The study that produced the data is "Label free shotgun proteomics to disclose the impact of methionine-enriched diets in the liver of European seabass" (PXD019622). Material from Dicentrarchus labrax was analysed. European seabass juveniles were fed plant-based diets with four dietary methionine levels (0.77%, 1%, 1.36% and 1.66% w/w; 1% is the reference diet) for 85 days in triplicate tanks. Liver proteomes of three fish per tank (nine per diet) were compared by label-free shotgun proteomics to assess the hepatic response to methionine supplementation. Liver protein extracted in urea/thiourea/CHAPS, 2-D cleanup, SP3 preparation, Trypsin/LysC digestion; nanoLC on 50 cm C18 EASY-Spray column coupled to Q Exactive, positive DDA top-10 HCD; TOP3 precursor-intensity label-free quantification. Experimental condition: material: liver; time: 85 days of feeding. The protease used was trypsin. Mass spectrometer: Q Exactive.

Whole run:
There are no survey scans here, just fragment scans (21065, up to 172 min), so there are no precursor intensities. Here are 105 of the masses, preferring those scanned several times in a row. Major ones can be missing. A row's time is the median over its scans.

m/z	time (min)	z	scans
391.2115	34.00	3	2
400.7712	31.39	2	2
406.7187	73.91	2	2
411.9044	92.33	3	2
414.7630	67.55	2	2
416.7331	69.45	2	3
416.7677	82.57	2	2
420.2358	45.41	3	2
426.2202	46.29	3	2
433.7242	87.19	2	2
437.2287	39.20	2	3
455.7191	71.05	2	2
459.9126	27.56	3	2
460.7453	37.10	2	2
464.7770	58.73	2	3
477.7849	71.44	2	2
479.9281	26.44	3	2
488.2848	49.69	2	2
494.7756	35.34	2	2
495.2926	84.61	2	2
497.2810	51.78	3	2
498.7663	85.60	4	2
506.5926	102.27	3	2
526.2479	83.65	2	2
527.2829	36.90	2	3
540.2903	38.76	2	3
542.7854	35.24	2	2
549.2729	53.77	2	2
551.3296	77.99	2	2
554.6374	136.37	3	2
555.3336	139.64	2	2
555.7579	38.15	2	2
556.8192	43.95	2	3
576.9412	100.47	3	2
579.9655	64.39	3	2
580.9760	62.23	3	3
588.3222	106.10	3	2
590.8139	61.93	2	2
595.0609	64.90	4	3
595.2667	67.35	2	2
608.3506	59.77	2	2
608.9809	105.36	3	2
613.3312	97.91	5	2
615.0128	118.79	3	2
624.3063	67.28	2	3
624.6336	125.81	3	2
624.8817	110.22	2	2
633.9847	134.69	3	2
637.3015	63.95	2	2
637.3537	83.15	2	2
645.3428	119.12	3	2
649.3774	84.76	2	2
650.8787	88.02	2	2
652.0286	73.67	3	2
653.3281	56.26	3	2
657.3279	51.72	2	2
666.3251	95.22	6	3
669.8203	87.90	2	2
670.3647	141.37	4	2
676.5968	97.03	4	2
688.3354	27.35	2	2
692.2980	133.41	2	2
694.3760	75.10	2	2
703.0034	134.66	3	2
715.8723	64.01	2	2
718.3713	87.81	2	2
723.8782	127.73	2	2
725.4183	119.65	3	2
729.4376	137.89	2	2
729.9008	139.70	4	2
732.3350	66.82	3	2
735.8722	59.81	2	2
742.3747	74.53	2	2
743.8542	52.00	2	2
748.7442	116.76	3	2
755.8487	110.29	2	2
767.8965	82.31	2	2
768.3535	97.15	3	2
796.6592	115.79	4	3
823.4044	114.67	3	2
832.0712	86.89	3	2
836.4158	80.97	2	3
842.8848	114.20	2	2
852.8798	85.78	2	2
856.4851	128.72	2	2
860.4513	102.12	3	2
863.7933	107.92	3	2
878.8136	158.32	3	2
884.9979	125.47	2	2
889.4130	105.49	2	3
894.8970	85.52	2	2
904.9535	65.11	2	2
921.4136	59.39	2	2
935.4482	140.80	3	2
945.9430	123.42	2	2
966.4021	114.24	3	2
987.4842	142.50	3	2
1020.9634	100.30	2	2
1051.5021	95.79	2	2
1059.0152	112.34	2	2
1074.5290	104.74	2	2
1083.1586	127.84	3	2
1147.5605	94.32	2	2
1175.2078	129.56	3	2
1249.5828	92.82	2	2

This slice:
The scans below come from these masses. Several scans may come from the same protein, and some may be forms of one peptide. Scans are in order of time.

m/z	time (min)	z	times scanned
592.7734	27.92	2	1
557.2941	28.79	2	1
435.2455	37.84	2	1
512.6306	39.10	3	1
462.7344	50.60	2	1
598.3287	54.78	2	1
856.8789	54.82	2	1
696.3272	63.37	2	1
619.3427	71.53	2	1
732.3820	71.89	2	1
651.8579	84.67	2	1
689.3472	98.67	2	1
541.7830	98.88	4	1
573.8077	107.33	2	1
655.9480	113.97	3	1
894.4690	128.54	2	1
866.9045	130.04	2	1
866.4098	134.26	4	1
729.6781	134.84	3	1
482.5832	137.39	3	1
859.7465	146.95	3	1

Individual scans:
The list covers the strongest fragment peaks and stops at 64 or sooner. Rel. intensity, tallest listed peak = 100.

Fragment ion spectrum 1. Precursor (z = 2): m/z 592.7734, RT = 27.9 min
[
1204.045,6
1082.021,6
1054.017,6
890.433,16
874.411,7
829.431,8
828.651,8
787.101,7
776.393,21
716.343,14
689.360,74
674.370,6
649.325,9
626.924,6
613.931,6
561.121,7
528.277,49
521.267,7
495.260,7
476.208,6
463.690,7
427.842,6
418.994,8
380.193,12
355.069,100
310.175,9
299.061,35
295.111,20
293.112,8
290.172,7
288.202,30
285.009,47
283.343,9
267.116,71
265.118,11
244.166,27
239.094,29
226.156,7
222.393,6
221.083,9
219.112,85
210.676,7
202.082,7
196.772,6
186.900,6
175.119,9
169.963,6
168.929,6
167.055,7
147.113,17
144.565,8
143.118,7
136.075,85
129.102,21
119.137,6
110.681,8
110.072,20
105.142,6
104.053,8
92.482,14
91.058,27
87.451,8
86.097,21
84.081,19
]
Ions assigned: imm. K-NH3 84.08, imm. M 104.05, y1-H2O 129.10, imm. Y 136.08, y1 147.11, a2 267.12, b2 295.11, y2 310.18, internal PPGQ 380.19, y4 495.26, y6 689.36, y7 776.39, y8 890.43
Likeliest peptide: YMNSPPGQYK (confidence 0.99)
From: Dicarboxylate carrier UCP2 (ucp1, A0A8C4F8S6)

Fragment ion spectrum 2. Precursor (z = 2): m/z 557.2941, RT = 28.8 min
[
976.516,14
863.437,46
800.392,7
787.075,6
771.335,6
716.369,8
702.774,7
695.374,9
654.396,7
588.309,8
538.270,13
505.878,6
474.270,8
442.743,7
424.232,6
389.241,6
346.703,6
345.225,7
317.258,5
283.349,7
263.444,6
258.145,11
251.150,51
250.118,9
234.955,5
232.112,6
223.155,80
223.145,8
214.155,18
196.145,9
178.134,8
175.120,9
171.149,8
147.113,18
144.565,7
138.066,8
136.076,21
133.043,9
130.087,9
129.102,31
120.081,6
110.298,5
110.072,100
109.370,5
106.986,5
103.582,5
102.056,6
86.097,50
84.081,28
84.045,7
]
Ions assigned: imm. E-H2O 84.05, imm. L/I 86.10, imm. E 102.06, imm. H 110.07, imm. F 120.08, y1 175.12, a2 223.16, b2 251.15, y3 345.23, y4 474.27, y5 588.31, y6 716.37, y7 863.44, y8 976.52
Likeliest peptide: HIFQNEGIR (confidence 0.99)
From: Dicarboxylate carrier UCP2 (ucp1, A0A8C4F8S6)

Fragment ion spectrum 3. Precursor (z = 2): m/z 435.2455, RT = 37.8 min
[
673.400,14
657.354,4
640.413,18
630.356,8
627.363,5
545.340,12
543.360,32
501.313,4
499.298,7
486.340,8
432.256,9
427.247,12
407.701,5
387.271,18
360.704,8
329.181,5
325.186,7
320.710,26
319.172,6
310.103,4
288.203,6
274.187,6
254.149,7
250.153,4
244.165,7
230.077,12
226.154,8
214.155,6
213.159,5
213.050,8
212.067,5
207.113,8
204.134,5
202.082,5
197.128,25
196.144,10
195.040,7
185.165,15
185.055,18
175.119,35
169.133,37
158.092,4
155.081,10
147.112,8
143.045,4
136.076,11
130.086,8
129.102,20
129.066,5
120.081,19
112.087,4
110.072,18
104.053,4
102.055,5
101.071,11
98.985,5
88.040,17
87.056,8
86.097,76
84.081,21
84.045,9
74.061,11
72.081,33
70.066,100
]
Ions assigned: imm. P 70.07, imm. V 72.08, imm. L/I 86.10, imm. N 87.06, a1 88.04, imm. R-NH3 112.09, internal PG 155.08, y1-NH3 158.09, y1 175.12, internal VL-CO 185.17, a2 202.08, b2-H2O 212.07, b2-NH3 213.05, internal VL 213.16, b2 230.08, internal PGV 254.15, y2 274.19, b3-NH3 310.10, y6++ 320.71, y3 387.27, y4 486.34, y5 543.36, y6 640.41
Likeliest peptide: DNPGVLVR (confidence 0.99)
From: Dicarboxylate carrier UCP2 (ucp1, A0A8C4F8S6)

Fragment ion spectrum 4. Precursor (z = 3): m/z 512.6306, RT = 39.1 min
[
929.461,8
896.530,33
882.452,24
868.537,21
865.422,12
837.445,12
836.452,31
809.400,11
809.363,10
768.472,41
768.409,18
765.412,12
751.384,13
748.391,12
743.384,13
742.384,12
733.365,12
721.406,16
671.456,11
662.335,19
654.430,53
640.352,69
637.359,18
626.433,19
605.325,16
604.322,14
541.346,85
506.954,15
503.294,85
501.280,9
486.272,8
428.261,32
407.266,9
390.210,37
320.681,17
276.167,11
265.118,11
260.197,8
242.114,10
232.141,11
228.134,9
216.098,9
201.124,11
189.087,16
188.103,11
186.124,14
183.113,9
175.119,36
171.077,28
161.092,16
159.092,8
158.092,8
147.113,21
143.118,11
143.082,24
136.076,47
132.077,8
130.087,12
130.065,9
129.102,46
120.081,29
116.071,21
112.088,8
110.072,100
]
Ions assigned: imm. H 110.07, imm. R-NH3 112.09, y1-NH3 158.09, y1 175.12, internal LS-H2O 183.11, internal NT-CO 188.10, internal LS 201.12, internal NT 216.10, internal LN 228.13, y2 276.17, y5++ 320.68, y3 390.21, b4 428.26, y4-NH3 486.27, y4 503.29, p-NH3+++ 506.95, b5 541.35, a6 626.43, y5 640.35, b6 654.43, y6-NH3 751.38, y6 768.41, b7 768.47, y7-NH3 865.42, a8 868.54, y7 882.45, b8 896.53
Likeliest peptide: RALSLLNQHLNTR (confidence 0.99)
From: Eukaryotic translation elongation factor 1 gamma (eef1g, A0A8C4F435)

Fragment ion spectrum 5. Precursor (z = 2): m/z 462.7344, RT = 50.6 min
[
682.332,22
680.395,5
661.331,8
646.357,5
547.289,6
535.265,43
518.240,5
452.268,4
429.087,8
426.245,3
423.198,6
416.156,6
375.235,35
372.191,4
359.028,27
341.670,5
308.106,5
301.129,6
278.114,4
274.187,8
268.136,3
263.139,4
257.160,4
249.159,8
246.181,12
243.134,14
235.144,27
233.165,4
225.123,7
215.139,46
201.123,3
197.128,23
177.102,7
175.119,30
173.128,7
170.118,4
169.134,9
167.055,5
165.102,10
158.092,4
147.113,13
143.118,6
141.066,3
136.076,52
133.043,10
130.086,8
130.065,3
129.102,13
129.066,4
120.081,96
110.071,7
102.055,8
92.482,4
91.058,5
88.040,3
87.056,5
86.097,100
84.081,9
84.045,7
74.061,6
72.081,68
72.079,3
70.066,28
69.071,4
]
Ions assigned: imm. V 72.08, imm. T 74.06, imm. E-H2O 84.05, imm. L/I 86.10, a1 102.06, imm. F 120.08, imm. C(cam) 133.04, y1-NH3 158.09, internal TV-CO 173.13, y1 175.12, internal TV 201.12, a2 215.14, b2-H2O 225.12, b2 243.13, y2-NH3 257.16, y4++ 268.14, y2 274.19, internal FC(cam) 308.11, y5++ 341.67, b3-H2O 372.19, y3 375.24, y4-NH3 518.24, y4 535.27, y5 682.33
Likeliest peptide: ELFC(cam)TVR (confidence 0.99)
From: Translin (tsn, A0A8P4GM56)

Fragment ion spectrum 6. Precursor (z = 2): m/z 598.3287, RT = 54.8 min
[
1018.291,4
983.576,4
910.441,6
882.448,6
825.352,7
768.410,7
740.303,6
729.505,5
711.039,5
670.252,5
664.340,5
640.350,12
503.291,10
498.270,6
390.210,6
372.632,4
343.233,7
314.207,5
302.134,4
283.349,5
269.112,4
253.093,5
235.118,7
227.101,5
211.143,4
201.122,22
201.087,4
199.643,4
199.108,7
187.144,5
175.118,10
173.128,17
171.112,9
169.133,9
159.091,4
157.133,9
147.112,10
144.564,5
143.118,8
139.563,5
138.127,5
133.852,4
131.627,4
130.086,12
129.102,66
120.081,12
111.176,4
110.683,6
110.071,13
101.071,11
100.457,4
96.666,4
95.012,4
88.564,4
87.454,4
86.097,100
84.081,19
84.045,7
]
Against scan 4, this peptide measures about 340.23 Da lighter. Shared peaks include that scan's y1, y3, y4, y5, y6 and y7. Moved by the same mass: scan 4's b5 to 201.12 (b2 here), b6 to 314.21 (b3 here).
Ions assigned: imm. Q-NH3 84.05, imm. L/I 86.10, imm. Q 101.07, imm. H 110.07, a2 173.13, y1 175.12, b2 201.12, b3 314.21, y3 390.21, y8++ 498.27, y4 503.29, y5 640.35, y6 768.41, y7 882.45
Likeliest peptide: SLLNQHLNTR (confidence 0.99)
From: Eukaryotic translation elongation factor 1 gamma (eef1g, A0A8C4F435)

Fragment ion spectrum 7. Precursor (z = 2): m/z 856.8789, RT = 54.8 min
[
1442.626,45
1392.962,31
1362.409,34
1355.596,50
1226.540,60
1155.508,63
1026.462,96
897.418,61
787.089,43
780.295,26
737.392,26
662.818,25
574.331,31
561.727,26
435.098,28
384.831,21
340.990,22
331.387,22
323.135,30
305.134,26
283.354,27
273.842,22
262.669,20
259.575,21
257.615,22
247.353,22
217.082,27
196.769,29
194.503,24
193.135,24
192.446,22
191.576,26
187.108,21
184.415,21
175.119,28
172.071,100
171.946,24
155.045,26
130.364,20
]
Ions assigned: b2-NH3 155.05, b2 172.07, y1 175.12, internal VS 187.11, internal SE 217.08, y5 574.33, y6 737.39, y7 897.42, y8 1026.46, y9 1155.51, y10 1226.54, y11 1355.60, y12 1442.63
Likeliest peptide: GNVSEAEEC(cam)YNTALR (confidence 0.99)
From: UDP-N-acetylglucosamine--peptide N-acetylglucosaminyltransferase 110 kDa subunit (A0A8C4EMH2)

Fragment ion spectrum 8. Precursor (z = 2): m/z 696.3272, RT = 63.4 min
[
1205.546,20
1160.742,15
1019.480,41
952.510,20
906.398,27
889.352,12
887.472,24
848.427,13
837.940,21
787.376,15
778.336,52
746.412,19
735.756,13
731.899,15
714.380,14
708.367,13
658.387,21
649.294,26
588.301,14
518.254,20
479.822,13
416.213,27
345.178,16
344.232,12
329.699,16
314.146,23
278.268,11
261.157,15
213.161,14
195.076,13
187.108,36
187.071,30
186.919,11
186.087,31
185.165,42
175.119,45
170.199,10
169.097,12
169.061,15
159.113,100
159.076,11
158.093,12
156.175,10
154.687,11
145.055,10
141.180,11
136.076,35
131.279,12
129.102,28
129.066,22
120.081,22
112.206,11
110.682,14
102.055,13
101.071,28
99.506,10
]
Ions assigned: imm. Q 101.07, imm. E 102.06, y1-NH3 158.09, a2 159.11, b2-H2O 169.10, y1 175.12, b2 187.11, y4 518.25, y5 649.29, y6 778.34, y7 906.40, y8 1019.48, y10 1205.55
Likeliest peptide: SVGELQEMEVDR (confidence 0.99)
From: Protein phosphatase 1 regulatory subunit 7 (ppp1r7, A0A8C4EBE5)

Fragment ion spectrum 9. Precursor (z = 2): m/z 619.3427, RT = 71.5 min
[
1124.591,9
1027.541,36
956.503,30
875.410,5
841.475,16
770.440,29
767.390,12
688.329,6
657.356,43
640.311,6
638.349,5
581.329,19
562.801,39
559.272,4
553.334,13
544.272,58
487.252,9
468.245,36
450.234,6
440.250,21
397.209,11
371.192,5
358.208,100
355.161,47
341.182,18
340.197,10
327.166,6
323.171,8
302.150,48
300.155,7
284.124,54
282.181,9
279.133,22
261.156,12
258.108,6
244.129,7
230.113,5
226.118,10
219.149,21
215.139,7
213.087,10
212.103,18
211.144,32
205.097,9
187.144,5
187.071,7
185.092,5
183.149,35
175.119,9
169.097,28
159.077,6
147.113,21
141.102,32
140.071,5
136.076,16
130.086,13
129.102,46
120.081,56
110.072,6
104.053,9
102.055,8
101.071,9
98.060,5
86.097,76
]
Ions assigned: imm. L/I 86.10, imm. E 102.06, y1-H2O 129.10, y1-NH3 130.09, internal PA-CO 141.10, y1 147.11, internal AD-CO 159.08, internal PA 169.10, a2 183.15, internal AD 187.07, b2 211.14, internal PN 212.10, y2-NH3 244.13, internal ADA 258.11, y2 261.16, b3 282.18, internal PAD 284.12, internal DAL 300.16, y3-H2O 340.20, y3-NH3 341.18, internal PADA 355.16, y3 358.21, internal ADAL 371.19, b4 397.21, a5 440.25, b5-H2O 450.23, b5 468.25, y4 487.25, y5 544.27, a6 553.33, y11++ 562.80, b6 581.33, y6 657.36, y7 770.44, y8 841.48, y9 956.50, y10 1027.54, y11 1124.59
Likeliest peptide: LPADALLGEPNK (confidence 0.99)
From: Long-chain specific acyl-CoA dehydrogenase, mitochondrial (acadl, A0A8C4IX49)

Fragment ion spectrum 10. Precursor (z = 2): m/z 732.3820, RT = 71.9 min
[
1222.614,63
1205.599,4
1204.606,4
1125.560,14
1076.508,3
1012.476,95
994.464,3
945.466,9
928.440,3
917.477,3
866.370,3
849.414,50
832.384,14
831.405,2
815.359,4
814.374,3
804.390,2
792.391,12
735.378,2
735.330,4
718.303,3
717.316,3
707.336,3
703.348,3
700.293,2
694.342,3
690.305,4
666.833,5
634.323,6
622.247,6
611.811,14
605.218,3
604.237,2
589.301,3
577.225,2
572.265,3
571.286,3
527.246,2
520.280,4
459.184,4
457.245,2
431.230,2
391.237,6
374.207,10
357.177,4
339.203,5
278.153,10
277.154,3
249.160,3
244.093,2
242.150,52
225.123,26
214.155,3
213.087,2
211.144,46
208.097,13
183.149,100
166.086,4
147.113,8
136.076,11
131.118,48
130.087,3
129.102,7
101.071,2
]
Ions assigned: imm. Q 101.07, y1-H2O 129.10, y1-NH3 130.09, imm. Y 136.08, y1 147.11, internal PI-CO 183.15, internal PI 211.14, a2 214.16, b2-NH3 225.12, b2 242.15, internal NE 244.09, internal IY-CO 249.16, internal IY 277.15, y2 278.15, b3 339.20, internal NEI 357.18, y3-NH3 374.21, y3 391.24, internal PIYG 431.23, y4 520.28, internal PIYGGT 589.30, y11++ 611.81, y5 634.32, y12-H2O++ 666.83, y7 792.39, y8-H2O 831.41, y8-NH3 832.38, y8 849.41, y9-H2O 994.46, y9 1012.48, y10 1125.56, y11-H2O 1204.61, y11 1222.61
Likeliest peptide: IQPIYGGTNEIMK (confidence 0.99)
From: Long-chain specific acyl-CoA dehydrogenase, mitochondrial (acadl, A0A8C4IX49)

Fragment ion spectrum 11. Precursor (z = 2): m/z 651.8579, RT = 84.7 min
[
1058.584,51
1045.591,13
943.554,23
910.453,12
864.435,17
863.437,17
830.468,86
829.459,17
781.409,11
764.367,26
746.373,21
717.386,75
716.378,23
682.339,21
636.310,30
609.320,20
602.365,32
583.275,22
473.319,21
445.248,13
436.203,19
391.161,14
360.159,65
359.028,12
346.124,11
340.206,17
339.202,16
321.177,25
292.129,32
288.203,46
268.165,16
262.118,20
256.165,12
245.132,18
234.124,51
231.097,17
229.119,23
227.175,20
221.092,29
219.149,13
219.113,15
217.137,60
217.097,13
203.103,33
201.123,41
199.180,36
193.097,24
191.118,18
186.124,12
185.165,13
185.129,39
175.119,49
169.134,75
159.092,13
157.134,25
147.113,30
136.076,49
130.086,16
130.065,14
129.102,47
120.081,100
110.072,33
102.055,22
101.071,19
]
Ions assigned: imm. E 102.06, y1 175.12, a2 217.14, b2 245.13, b3 360.16, y4 473.32, y5 602.37, y6 717.39, y7 830.47, y8 943.55, y9 1058.58
Likeliest peptide: LMDLLDEGLKR (confidence 0.99)
From: Arginine--tRNA ligase, cytoplasmic (rars1, A0A8C4GW49)

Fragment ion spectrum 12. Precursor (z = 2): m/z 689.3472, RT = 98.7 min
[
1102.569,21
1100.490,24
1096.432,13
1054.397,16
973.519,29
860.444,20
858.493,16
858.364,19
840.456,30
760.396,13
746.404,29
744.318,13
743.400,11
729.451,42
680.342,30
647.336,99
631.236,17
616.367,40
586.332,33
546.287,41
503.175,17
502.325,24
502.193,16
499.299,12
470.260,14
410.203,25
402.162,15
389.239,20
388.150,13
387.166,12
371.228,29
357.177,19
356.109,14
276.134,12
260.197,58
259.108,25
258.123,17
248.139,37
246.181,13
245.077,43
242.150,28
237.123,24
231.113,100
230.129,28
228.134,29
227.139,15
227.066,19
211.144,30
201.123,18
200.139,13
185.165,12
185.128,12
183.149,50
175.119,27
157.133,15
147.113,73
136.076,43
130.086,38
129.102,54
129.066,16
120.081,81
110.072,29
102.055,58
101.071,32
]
Ions assigned: a1 101.07, imm. E 102.06, imm. F 120.08, y1-H2O 129.10, y1-NH3 130.09, y1 147.11, internal LN-CO 200.14, internal ED-H2O 227.07, internal LN 228.13, internal ED 245.08, a2 248.14, b2-H2O 258.12, b2-NH3 259.11, y2 260.20, b2 276.13, internal ELN 357.18, y3-H2O 371.23, b3-H2O 387.17, b3-NH3 388.15, y3 389.24, internal ELNL 470.26, b4-H2O 502.19, y4 502.33, b4-NH3 503.18, y5 616.37, b5-H2O 631.24, p-H2O++ 680.34, y6 729.45, b6-H2O 744.32, b7-H2O 858.36, y7 858.49, y8 973.52, b9-H2O 1100.49, y9 1102.57
Likeliest peptide: QFEDELNLELK (confidence 0.99)
From: Peptidyl-prolyl cis-trans isomerase (ppil1, A0A8C4I0D6)

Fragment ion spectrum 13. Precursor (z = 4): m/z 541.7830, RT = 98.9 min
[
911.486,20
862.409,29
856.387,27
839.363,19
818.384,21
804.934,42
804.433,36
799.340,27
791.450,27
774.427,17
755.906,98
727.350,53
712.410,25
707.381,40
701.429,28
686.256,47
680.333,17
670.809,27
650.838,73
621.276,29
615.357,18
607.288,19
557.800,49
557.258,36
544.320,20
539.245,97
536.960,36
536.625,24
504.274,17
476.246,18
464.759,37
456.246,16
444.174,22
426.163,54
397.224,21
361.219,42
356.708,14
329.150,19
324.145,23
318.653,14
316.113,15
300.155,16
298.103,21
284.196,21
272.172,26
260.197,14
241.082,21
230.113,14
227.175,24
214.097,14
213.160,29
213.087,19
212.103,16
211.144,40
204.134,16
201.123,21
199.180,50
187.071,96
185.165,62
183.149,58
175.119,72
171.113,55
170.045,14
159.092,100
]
Ions assigned: imm. W 159.09, y1 175.12, internal LP-CO 183.15, internal EG 187.07, internal VT 201.12, internal LP 211.14, a2 230.11, b2-NH3 241.08, y2 272.17, b3-NH3 298.10, internal GEL 300.16, internal EGE 316.11, internal WH 324.15, internal PLW 397.22, b4-H2O 426.16, b4 444.17, y7-NH3++ 456.25, y7++ 464.76, y11+++ 504.27, y12+++ 536.63, y12+++ M+1 536.96, b5-H2O 539.25, b5 557.26, y8++ 557.80, y9++ 650.84, y10++ 707.38, y11++ 755.91, y6-NH3 774.43, y6 791.45, y12++ 804.43, y12++ M+1 804.93, y7-NH3 911.49
Likeliest peptide: QEGELPPLWWHYVTRPR (confidence 0.99)
From: NADH dehydrogenase [ubiquinone] 1 beta subcomplex subunit 9 (ndufb9, A0A8C4NWD4)

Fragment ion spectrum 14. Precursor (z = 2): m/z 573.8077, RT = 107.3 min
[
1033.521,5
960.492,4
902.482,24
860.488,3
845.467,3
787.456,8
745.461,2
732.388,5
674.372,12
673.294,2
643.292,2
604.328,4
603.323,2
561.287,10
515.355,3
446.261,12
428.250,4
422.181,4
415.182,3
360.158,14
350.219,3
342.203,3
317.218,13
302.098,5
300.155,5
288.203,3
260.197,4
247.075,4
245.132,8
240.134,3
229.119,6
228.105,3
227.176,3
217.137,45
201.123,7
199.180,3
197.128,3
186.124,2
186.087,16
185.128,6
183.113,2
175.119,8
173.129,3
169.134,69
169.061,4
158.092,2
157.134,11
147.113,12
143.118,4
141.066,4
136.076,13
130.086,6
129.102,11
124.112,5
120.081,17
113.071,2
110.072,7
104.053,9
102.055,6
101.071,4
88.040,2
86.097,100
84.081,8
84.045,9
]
Compared with scan 11, this peptide measures about 156.10 Da lighter. Recurring here: scan 11's b2 and b3. Moved by the same mass: scan 11's y4 to 317.22 (y3 here), y5 to 446.26 (y4 here), y6 to 561.29 (y5 here), y7 to 674.37 (y6 here), y8 to 787.46 (y7 here).
Ions assigned: imm. E-H2O 84.05, imm. K-NH3 84.08, imm. L/I 86.10, imm. D 88.04, imm. E 102.06, imm. M 104.05, y1-H2O 129.10, y1-NH3 130.09, y1 147.11, internal LL-CO 199.18, internal DL-CO 201.12, a2 217.14, internal LL 227.18, internal DL 229.12, b2 245.13, internal MD 247.08, y2 260.20, internal EGL 300.16, internal DEG 302.10, y3 317.22, internal DLL 342.20, b3 360.16, internal LDEG 415.18, y4-H2O 428.25, y4 446.26, y5 561.29, y6 674.37, y7 787.46, y8 902.48, y9 1033.52
Likeliest peptide: LMDLLDEGLK (confidence 0.99)
From: Arginine--tRNA ligase, cytoplasmic (rars1, A0A8C4GW49)

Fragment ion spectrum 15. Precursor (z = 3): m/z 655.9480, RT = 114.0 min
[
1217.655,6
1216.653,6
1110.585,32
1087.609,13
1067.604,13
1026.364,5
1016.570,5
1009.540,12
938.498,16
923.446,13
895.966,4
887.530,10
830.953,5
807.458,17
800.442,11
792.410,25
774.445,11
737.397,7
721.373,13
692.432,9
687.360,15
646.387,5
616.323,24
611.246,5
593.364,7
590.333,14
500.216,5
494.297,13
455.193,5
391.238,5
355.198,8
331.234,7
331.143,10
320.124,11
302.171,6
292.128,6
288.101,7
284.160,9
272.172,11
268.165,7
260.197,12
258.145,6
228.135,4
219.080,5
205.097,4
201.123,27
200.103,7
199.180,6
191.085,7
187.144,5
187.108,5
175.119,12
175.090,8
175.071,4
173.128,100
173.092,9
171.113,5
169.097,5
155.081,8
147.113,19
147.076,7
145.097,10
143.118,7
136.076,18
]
Ions assigned: imm. Y 136.08, y1 147.11, b2 205.10, y2 260.20, a3 292.13, b3 320.12, internal MAQ 331.14, y3 391.24, y5 590.33, b5 611.25, y6 721.37, y7 792.41, y8 923.45, b9-NH3 1026.36
Likeliest peptide: FGDYQC(cam)NSAMAMAQMLK (confidence 0.99)
From: Arginine--tRNA ligase, cytoplasmic (rars1, A0A8C4GW49)

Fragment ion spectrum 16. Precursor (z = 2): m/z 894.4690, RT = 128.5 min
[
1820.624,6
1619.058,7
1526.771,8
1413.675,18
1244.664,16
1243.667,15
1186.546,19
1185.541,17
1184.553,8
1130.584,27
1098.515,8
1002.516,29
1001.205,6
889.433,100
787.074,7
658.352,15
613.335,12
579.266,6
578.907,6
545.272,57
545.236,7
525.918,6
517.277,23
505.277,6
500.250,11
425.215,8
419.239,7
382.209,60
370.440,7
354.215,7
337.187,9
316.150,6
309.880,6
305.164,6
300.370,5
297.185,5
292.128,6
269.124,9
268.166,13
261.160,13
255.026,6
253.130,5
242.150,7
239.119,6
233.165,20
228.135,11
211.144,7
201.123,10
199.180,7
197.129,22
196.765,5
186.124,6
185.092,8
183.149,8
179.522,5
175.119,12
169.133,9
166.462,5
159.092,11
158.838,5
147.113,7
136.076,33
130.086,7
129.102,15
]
Ions assigned: y1 175.12, b2-NH3 211.14, a5 517.28, b5 545.27, y10-H2O++ 613.34, b6 658.35, y9 1130.58, y10 1243.67, y10 M+1 1244.66
Likeliest peptide: KVMGELEVVLEDRDR (confidence 0.40); other (confidence 0.60)
From: Cation-dependent mannose-6-phosphate receptor (m6pr, A0A8C4DCB7), if the peptide is right

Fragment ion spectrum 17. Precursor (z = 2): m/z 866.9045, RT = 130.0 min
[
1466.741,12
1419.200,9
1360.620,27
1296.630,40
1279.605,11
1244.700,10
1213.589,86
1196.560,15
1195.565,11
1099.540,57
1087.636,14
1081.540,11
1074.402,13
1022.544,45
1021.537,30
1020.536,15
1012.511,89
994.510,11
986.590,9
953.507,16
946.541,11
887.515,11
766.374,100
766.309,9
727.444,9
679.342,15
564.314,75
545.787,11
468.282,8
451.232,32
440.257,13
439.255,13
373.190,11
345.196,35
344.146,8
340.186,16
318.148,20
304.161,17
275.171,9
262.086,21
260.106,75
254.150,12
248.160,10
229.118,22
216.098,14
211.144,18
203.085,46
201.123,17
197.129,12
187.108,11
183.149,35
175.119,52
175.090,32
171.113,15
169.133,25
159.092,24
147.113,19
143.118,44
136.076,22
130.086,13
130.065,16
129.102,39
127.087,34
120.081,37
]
Ions assigned: imm. F 120.08, internal GI-CO 143.12, internal GI 171.11, a2 175.09, y1 175.12, internal VS 187.11, internal DI-CO 201.12, b2 203.09, internal DI 229.12, b3 260.11, internal M(ox)N 262.09, y2 304.16, internal GIM(ox) 318.15, a4 345.20, b4 373.19, y3 451.23, y4 564.31, y5 679.34, y6 766.37, y8 1012.51, y9-H2O 1081.54, y9 1099.54, y10-H2O 1195.57, y10-NH3 1196.56, y10 1213.59, y11-CH4SO 1296.63, y11 1360.62
Likeliest peptide: AMGIM(ox)NSFVSDIFER (confidence 0.99)
From: Histone H2B (A0A8P4GPI9)

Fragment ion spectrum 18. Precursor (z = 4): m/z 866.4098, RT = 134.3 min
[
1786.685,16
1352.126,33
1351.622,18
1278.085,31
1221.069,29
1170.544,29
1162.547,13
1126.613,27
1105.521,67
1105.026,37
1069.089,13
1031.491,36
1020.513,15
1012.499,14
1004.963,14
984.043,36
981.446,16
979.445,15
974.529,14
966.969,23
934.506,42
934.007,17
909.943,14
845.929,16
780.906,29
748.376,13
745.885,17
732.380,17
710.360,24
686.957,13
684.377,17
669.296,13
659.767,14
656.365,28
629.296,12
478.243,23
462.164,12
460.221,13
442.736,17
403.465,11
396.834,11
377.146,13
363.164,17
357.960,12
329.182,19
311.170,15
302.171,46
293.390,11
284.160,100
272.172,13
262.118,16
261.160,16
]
Ions assigned: internal LF 261.16, internal FN 262.12, y2 272.17, b3-H2O 284.16, b3 302.17, internal NTL-H2O 311.17, internal NTL 329.18, internal FNT 363.16, internal TLMN 460.22, y13++ 780.91, y15++ 909.94, y16++ 966.97, y17++ 1031.49, y18++ 1105.03, y18++ M+1 1105.52, y19++ 1170.54, y20++ 1221.07, y21++ 1278.09, y22++ 1351.62, y22++ M+1 1352.13
Likeliest peptide: STLMNTLFNTMFENEEASHYQNGVYLRPR (confidence 0.90)
From: Septin (A0A8P4KTQ7)

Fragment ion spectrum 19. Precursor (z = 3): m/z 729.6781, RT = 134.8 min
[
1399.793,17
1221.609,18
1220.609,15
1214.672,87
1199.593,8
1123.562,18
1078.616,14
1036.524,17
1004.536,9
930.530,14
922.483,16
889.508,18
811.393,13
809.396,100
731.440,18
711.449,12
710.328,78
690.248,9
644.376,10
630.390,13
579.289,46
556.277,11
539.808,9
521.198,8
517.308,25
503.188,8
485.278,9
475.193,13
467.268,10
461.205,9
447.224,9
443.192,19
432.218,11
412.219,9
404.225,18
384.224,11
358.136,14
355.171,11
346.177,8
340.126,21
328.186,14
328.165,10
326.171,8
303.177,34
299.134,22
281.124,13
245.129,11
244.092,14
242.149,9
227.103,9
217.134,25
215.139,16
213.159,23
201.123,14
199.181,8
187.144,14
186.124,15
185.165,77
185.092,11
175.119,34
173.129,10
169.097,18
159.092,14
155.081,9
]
Ions assigned: y1 175.12, b2 244.09, internal PSN-H2O 281.12, internal PSN 299.13, y2 303.18, b3-H2O 340.13, b3 358.14, internal PSNI 412.22, y3 432.22, internal FGLE 447.22, b4-H2O 503.19, b4 521.20, y4 579.29, y5 710.33, y6 809.40, y7 922.48, y8 1036.52, y9 1123.56, y10 1220.61, y10 M+1 1221.61
Likeliest peptide: ENNYFGLEPSNIVMFEQR (confidence 0.99)
From: UDP-N-acetylglucosamine pyrophosphorylase 1, like 1 (A0A8C4DXC2)

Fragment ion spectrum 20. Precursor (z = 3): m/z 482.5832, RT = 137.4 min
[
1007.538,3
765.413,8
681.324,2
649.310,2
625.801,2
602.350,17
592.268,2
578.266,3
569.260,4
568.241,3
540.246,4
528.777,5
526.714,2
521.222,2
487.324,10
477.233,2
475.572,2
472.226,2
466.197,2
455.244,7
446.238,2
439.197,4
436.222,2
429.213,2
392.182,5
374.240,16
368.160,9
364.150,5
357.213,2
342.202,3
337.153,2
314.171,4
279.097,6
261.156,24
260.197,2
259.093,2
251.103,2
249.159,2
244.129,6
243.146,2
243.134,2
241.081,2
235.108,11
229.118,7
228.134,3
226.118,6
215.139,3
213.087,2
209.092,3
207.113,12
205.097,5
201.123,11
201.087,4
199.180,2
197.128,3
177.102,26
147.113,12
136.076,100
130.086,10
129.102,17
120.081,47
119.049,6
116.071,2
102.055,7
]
Ions assigned: imm. E 102.06, imm. F 120.08, y1-H2O 129.10, y1-NH3 130.09, imm. Y 136.08, y1 147.11, a2 177.10, internal AE 201.09, internal DI-CO 201.12, b2 205.10, internal YA-CO 207.11, internal EL-CO 215.14, internal IN 228.13, internal DI 229.12, internal YA 235.11, internal EL 243.13, y2-H2O 243.15, y2-NH3 244.13, internal YD-CO 251.10, y2 261.16, internal YD 279.10, internal AEL 314.17, internal DII 342.20, y3-NH3 357.21, internal YAE 364.15, b3 368.16, y3 374.24, internal LYD 392.18, b4 439.20, internal YAEL 477.23, y4 487.32, internal ELYD 521.22, a5 540.25, b5 568.24, y5 602.35, b6 681.32, y6 765.41, y8 1007.54
Likeliest peptide: GFYAELYDIINK (confidence 0.99)
From: Proteasome activator complex subunit 2 (psme2, A0A8P4K118)

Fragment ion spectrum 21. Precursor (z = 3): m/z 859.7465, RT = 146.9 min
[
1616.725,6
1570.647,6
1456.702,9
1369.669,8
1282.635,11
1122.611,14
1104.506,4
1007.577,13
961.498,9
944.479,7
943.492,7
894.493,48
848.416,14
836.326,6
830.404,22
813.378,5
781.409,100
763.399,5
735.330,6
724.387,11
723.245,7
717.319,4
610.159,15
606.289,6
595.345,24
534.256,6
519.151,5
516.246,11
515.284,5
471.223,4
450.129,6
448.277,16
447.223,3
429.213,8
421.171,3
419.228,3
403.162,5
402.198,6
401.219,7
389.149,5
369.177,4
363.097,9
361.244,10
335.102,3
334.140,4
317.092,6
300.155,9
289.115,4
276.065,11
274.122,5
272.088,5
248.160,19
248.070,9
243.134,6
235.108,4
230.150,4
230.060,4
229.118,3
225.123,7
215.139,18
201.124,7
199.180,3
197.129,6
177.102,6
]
Ions assigned: internal SL 201.12, a2 215.14, b2-H2O 225.12, internal DL 229.12, internal C(cam)S-H2O 230.06, y2-H2O 230.15, internal FS 235.11, b2 243.13, internal C(cam)S 248.07, y2 248.16, internal LC(cam) 274.12, internal C(cam)D 276.07, internal SSN 289.12, b3 300.16, internal C(cam)SS-H2O 317.09, internal GEF 334.14, internal C(cam)SS 335.10, y3 361.24, internal SC(cam)D 363.10, internal C(cam)DL 389.15, internal SSNL 402.20, a4 419.23, internal GEFS 421.17, b4-H2O 429.21, b4 447.22, y4 448.28, internal SSC(cam)D 450.13, b5-H2O 516.25, b5 534.26, y5 595.35, b7-H2O 717.32, y6 724.39, b7 735.33, y7-H2O 763.40, y7 781.41, b8-H2O 830.40, b8 848.42, y8 894.49, b9-H2O 943.49, b9-NH3 944.48, b9 961.50, y9 1007.58, b10-NH3 1104.51, y10 1122.61, y11 1282.64, y12 1369.67, y13 1456.70, b14 1570.65, y14 1616.73
Likeliest peptide: ELGFSSNLLC(cam)SSC(cam)DLLGEFSLTK (confidence 0.99)
From: Selenoprotein F (A0A8C4GHH0)

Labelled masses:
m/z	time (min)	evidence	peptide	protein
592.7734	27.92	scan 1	YMNSPPGQYK	ucp1
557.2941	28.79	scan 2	HIFQNEGIR	ucp1
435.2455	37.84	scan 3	DNPGVLVR	ucp1
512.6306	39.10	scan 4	RALSLLNQHLNTR	eef1g
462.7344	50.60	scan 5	ELFC(cam)TVR	tsn
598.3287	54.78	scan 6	SLLNQHLNTR	eef1g
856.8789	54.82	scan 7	GNVSEAEEC(cam)YNTALR	UDP-N-acetylglucosamine--peptide N-acetylglucosaminyltransferase 110 kDa subunit (A0A8C4EMH2)
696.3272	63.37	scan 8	SVGELQEMEVDR	ppp1r7
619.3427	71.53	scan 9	LPADALLGEPNK	acadl
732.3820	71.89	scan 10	IQPIYGGTNEIMK	acadl
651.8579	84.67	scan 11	LMDLLDEGLKR	rars1
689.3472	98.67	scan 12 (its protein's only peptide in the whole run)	QFEDELNLELK	ppil1 (rests on one peptide)
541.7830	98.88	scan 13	QEGELPPLWWHYVTRPR	ndufb9
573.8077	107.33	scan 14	LMDLLDEGLK	rars1
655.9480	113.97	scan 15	FGDYQC(cam)NSAMAMAQMLK	rars1
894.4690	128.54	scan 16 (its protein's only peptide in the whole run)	KVMGELEVVLEDRDR (only a guess)	m6pr, if the peptide is right (rests on one peptide)
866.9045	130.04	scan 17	AMGIM(ox)NSFVSDIFER	Histone H2B (A0A8P4GPI9)
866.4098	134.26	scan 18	STLMNTLFNTMFENEEASHYQNGVYLRPR	Septin (A0A8P4KTQ7)
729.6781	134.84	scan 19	ENNYFGLEPSNIVMFEQR	UDP-N-acetylglucosamine pyrophosphorylase 1, like 1 (A0A8C4DXC2)
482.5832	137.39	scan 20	GFYAELYDIINK	psme2
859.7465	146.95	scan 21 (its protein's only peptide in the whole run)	ELGFSSNLLC(cam)SSC(cam)DLLGEFSLTK	Selenoprotein F (A0A8C4GHH0) (rests on one peptide)

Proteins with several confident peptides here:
- Scans 1, 2 and 3: 3 peptides of Dicarboxylate carrier UCP2 (ucp1, A0A8C4F8S6). These scans cover residues 108-115, 162-170 and 239-248 of its 310 residues.
- Scans 4 and 6: 2 peptides of Eukaryotic translation elongation factor 1 gamma (eef1g, A0A8C4F435). These scans cover residues 137-149 of its 440 residues.
- Scans 9 and 10: 2 peptides of Long-chain specific acyl-CoA dehydrogenase, mitochondrial (acadl, A0A8C4IX49). These scans cover residues 302-313 and 441-453 of its 464 residues.
- Scans 11, 14 and 15: 3 peptides of Arginine--tRNA ligase, cytoplasmic (rars1, A0A8C4GW49). These scans cover residues 140-156 and 492-502 of its 690 residues.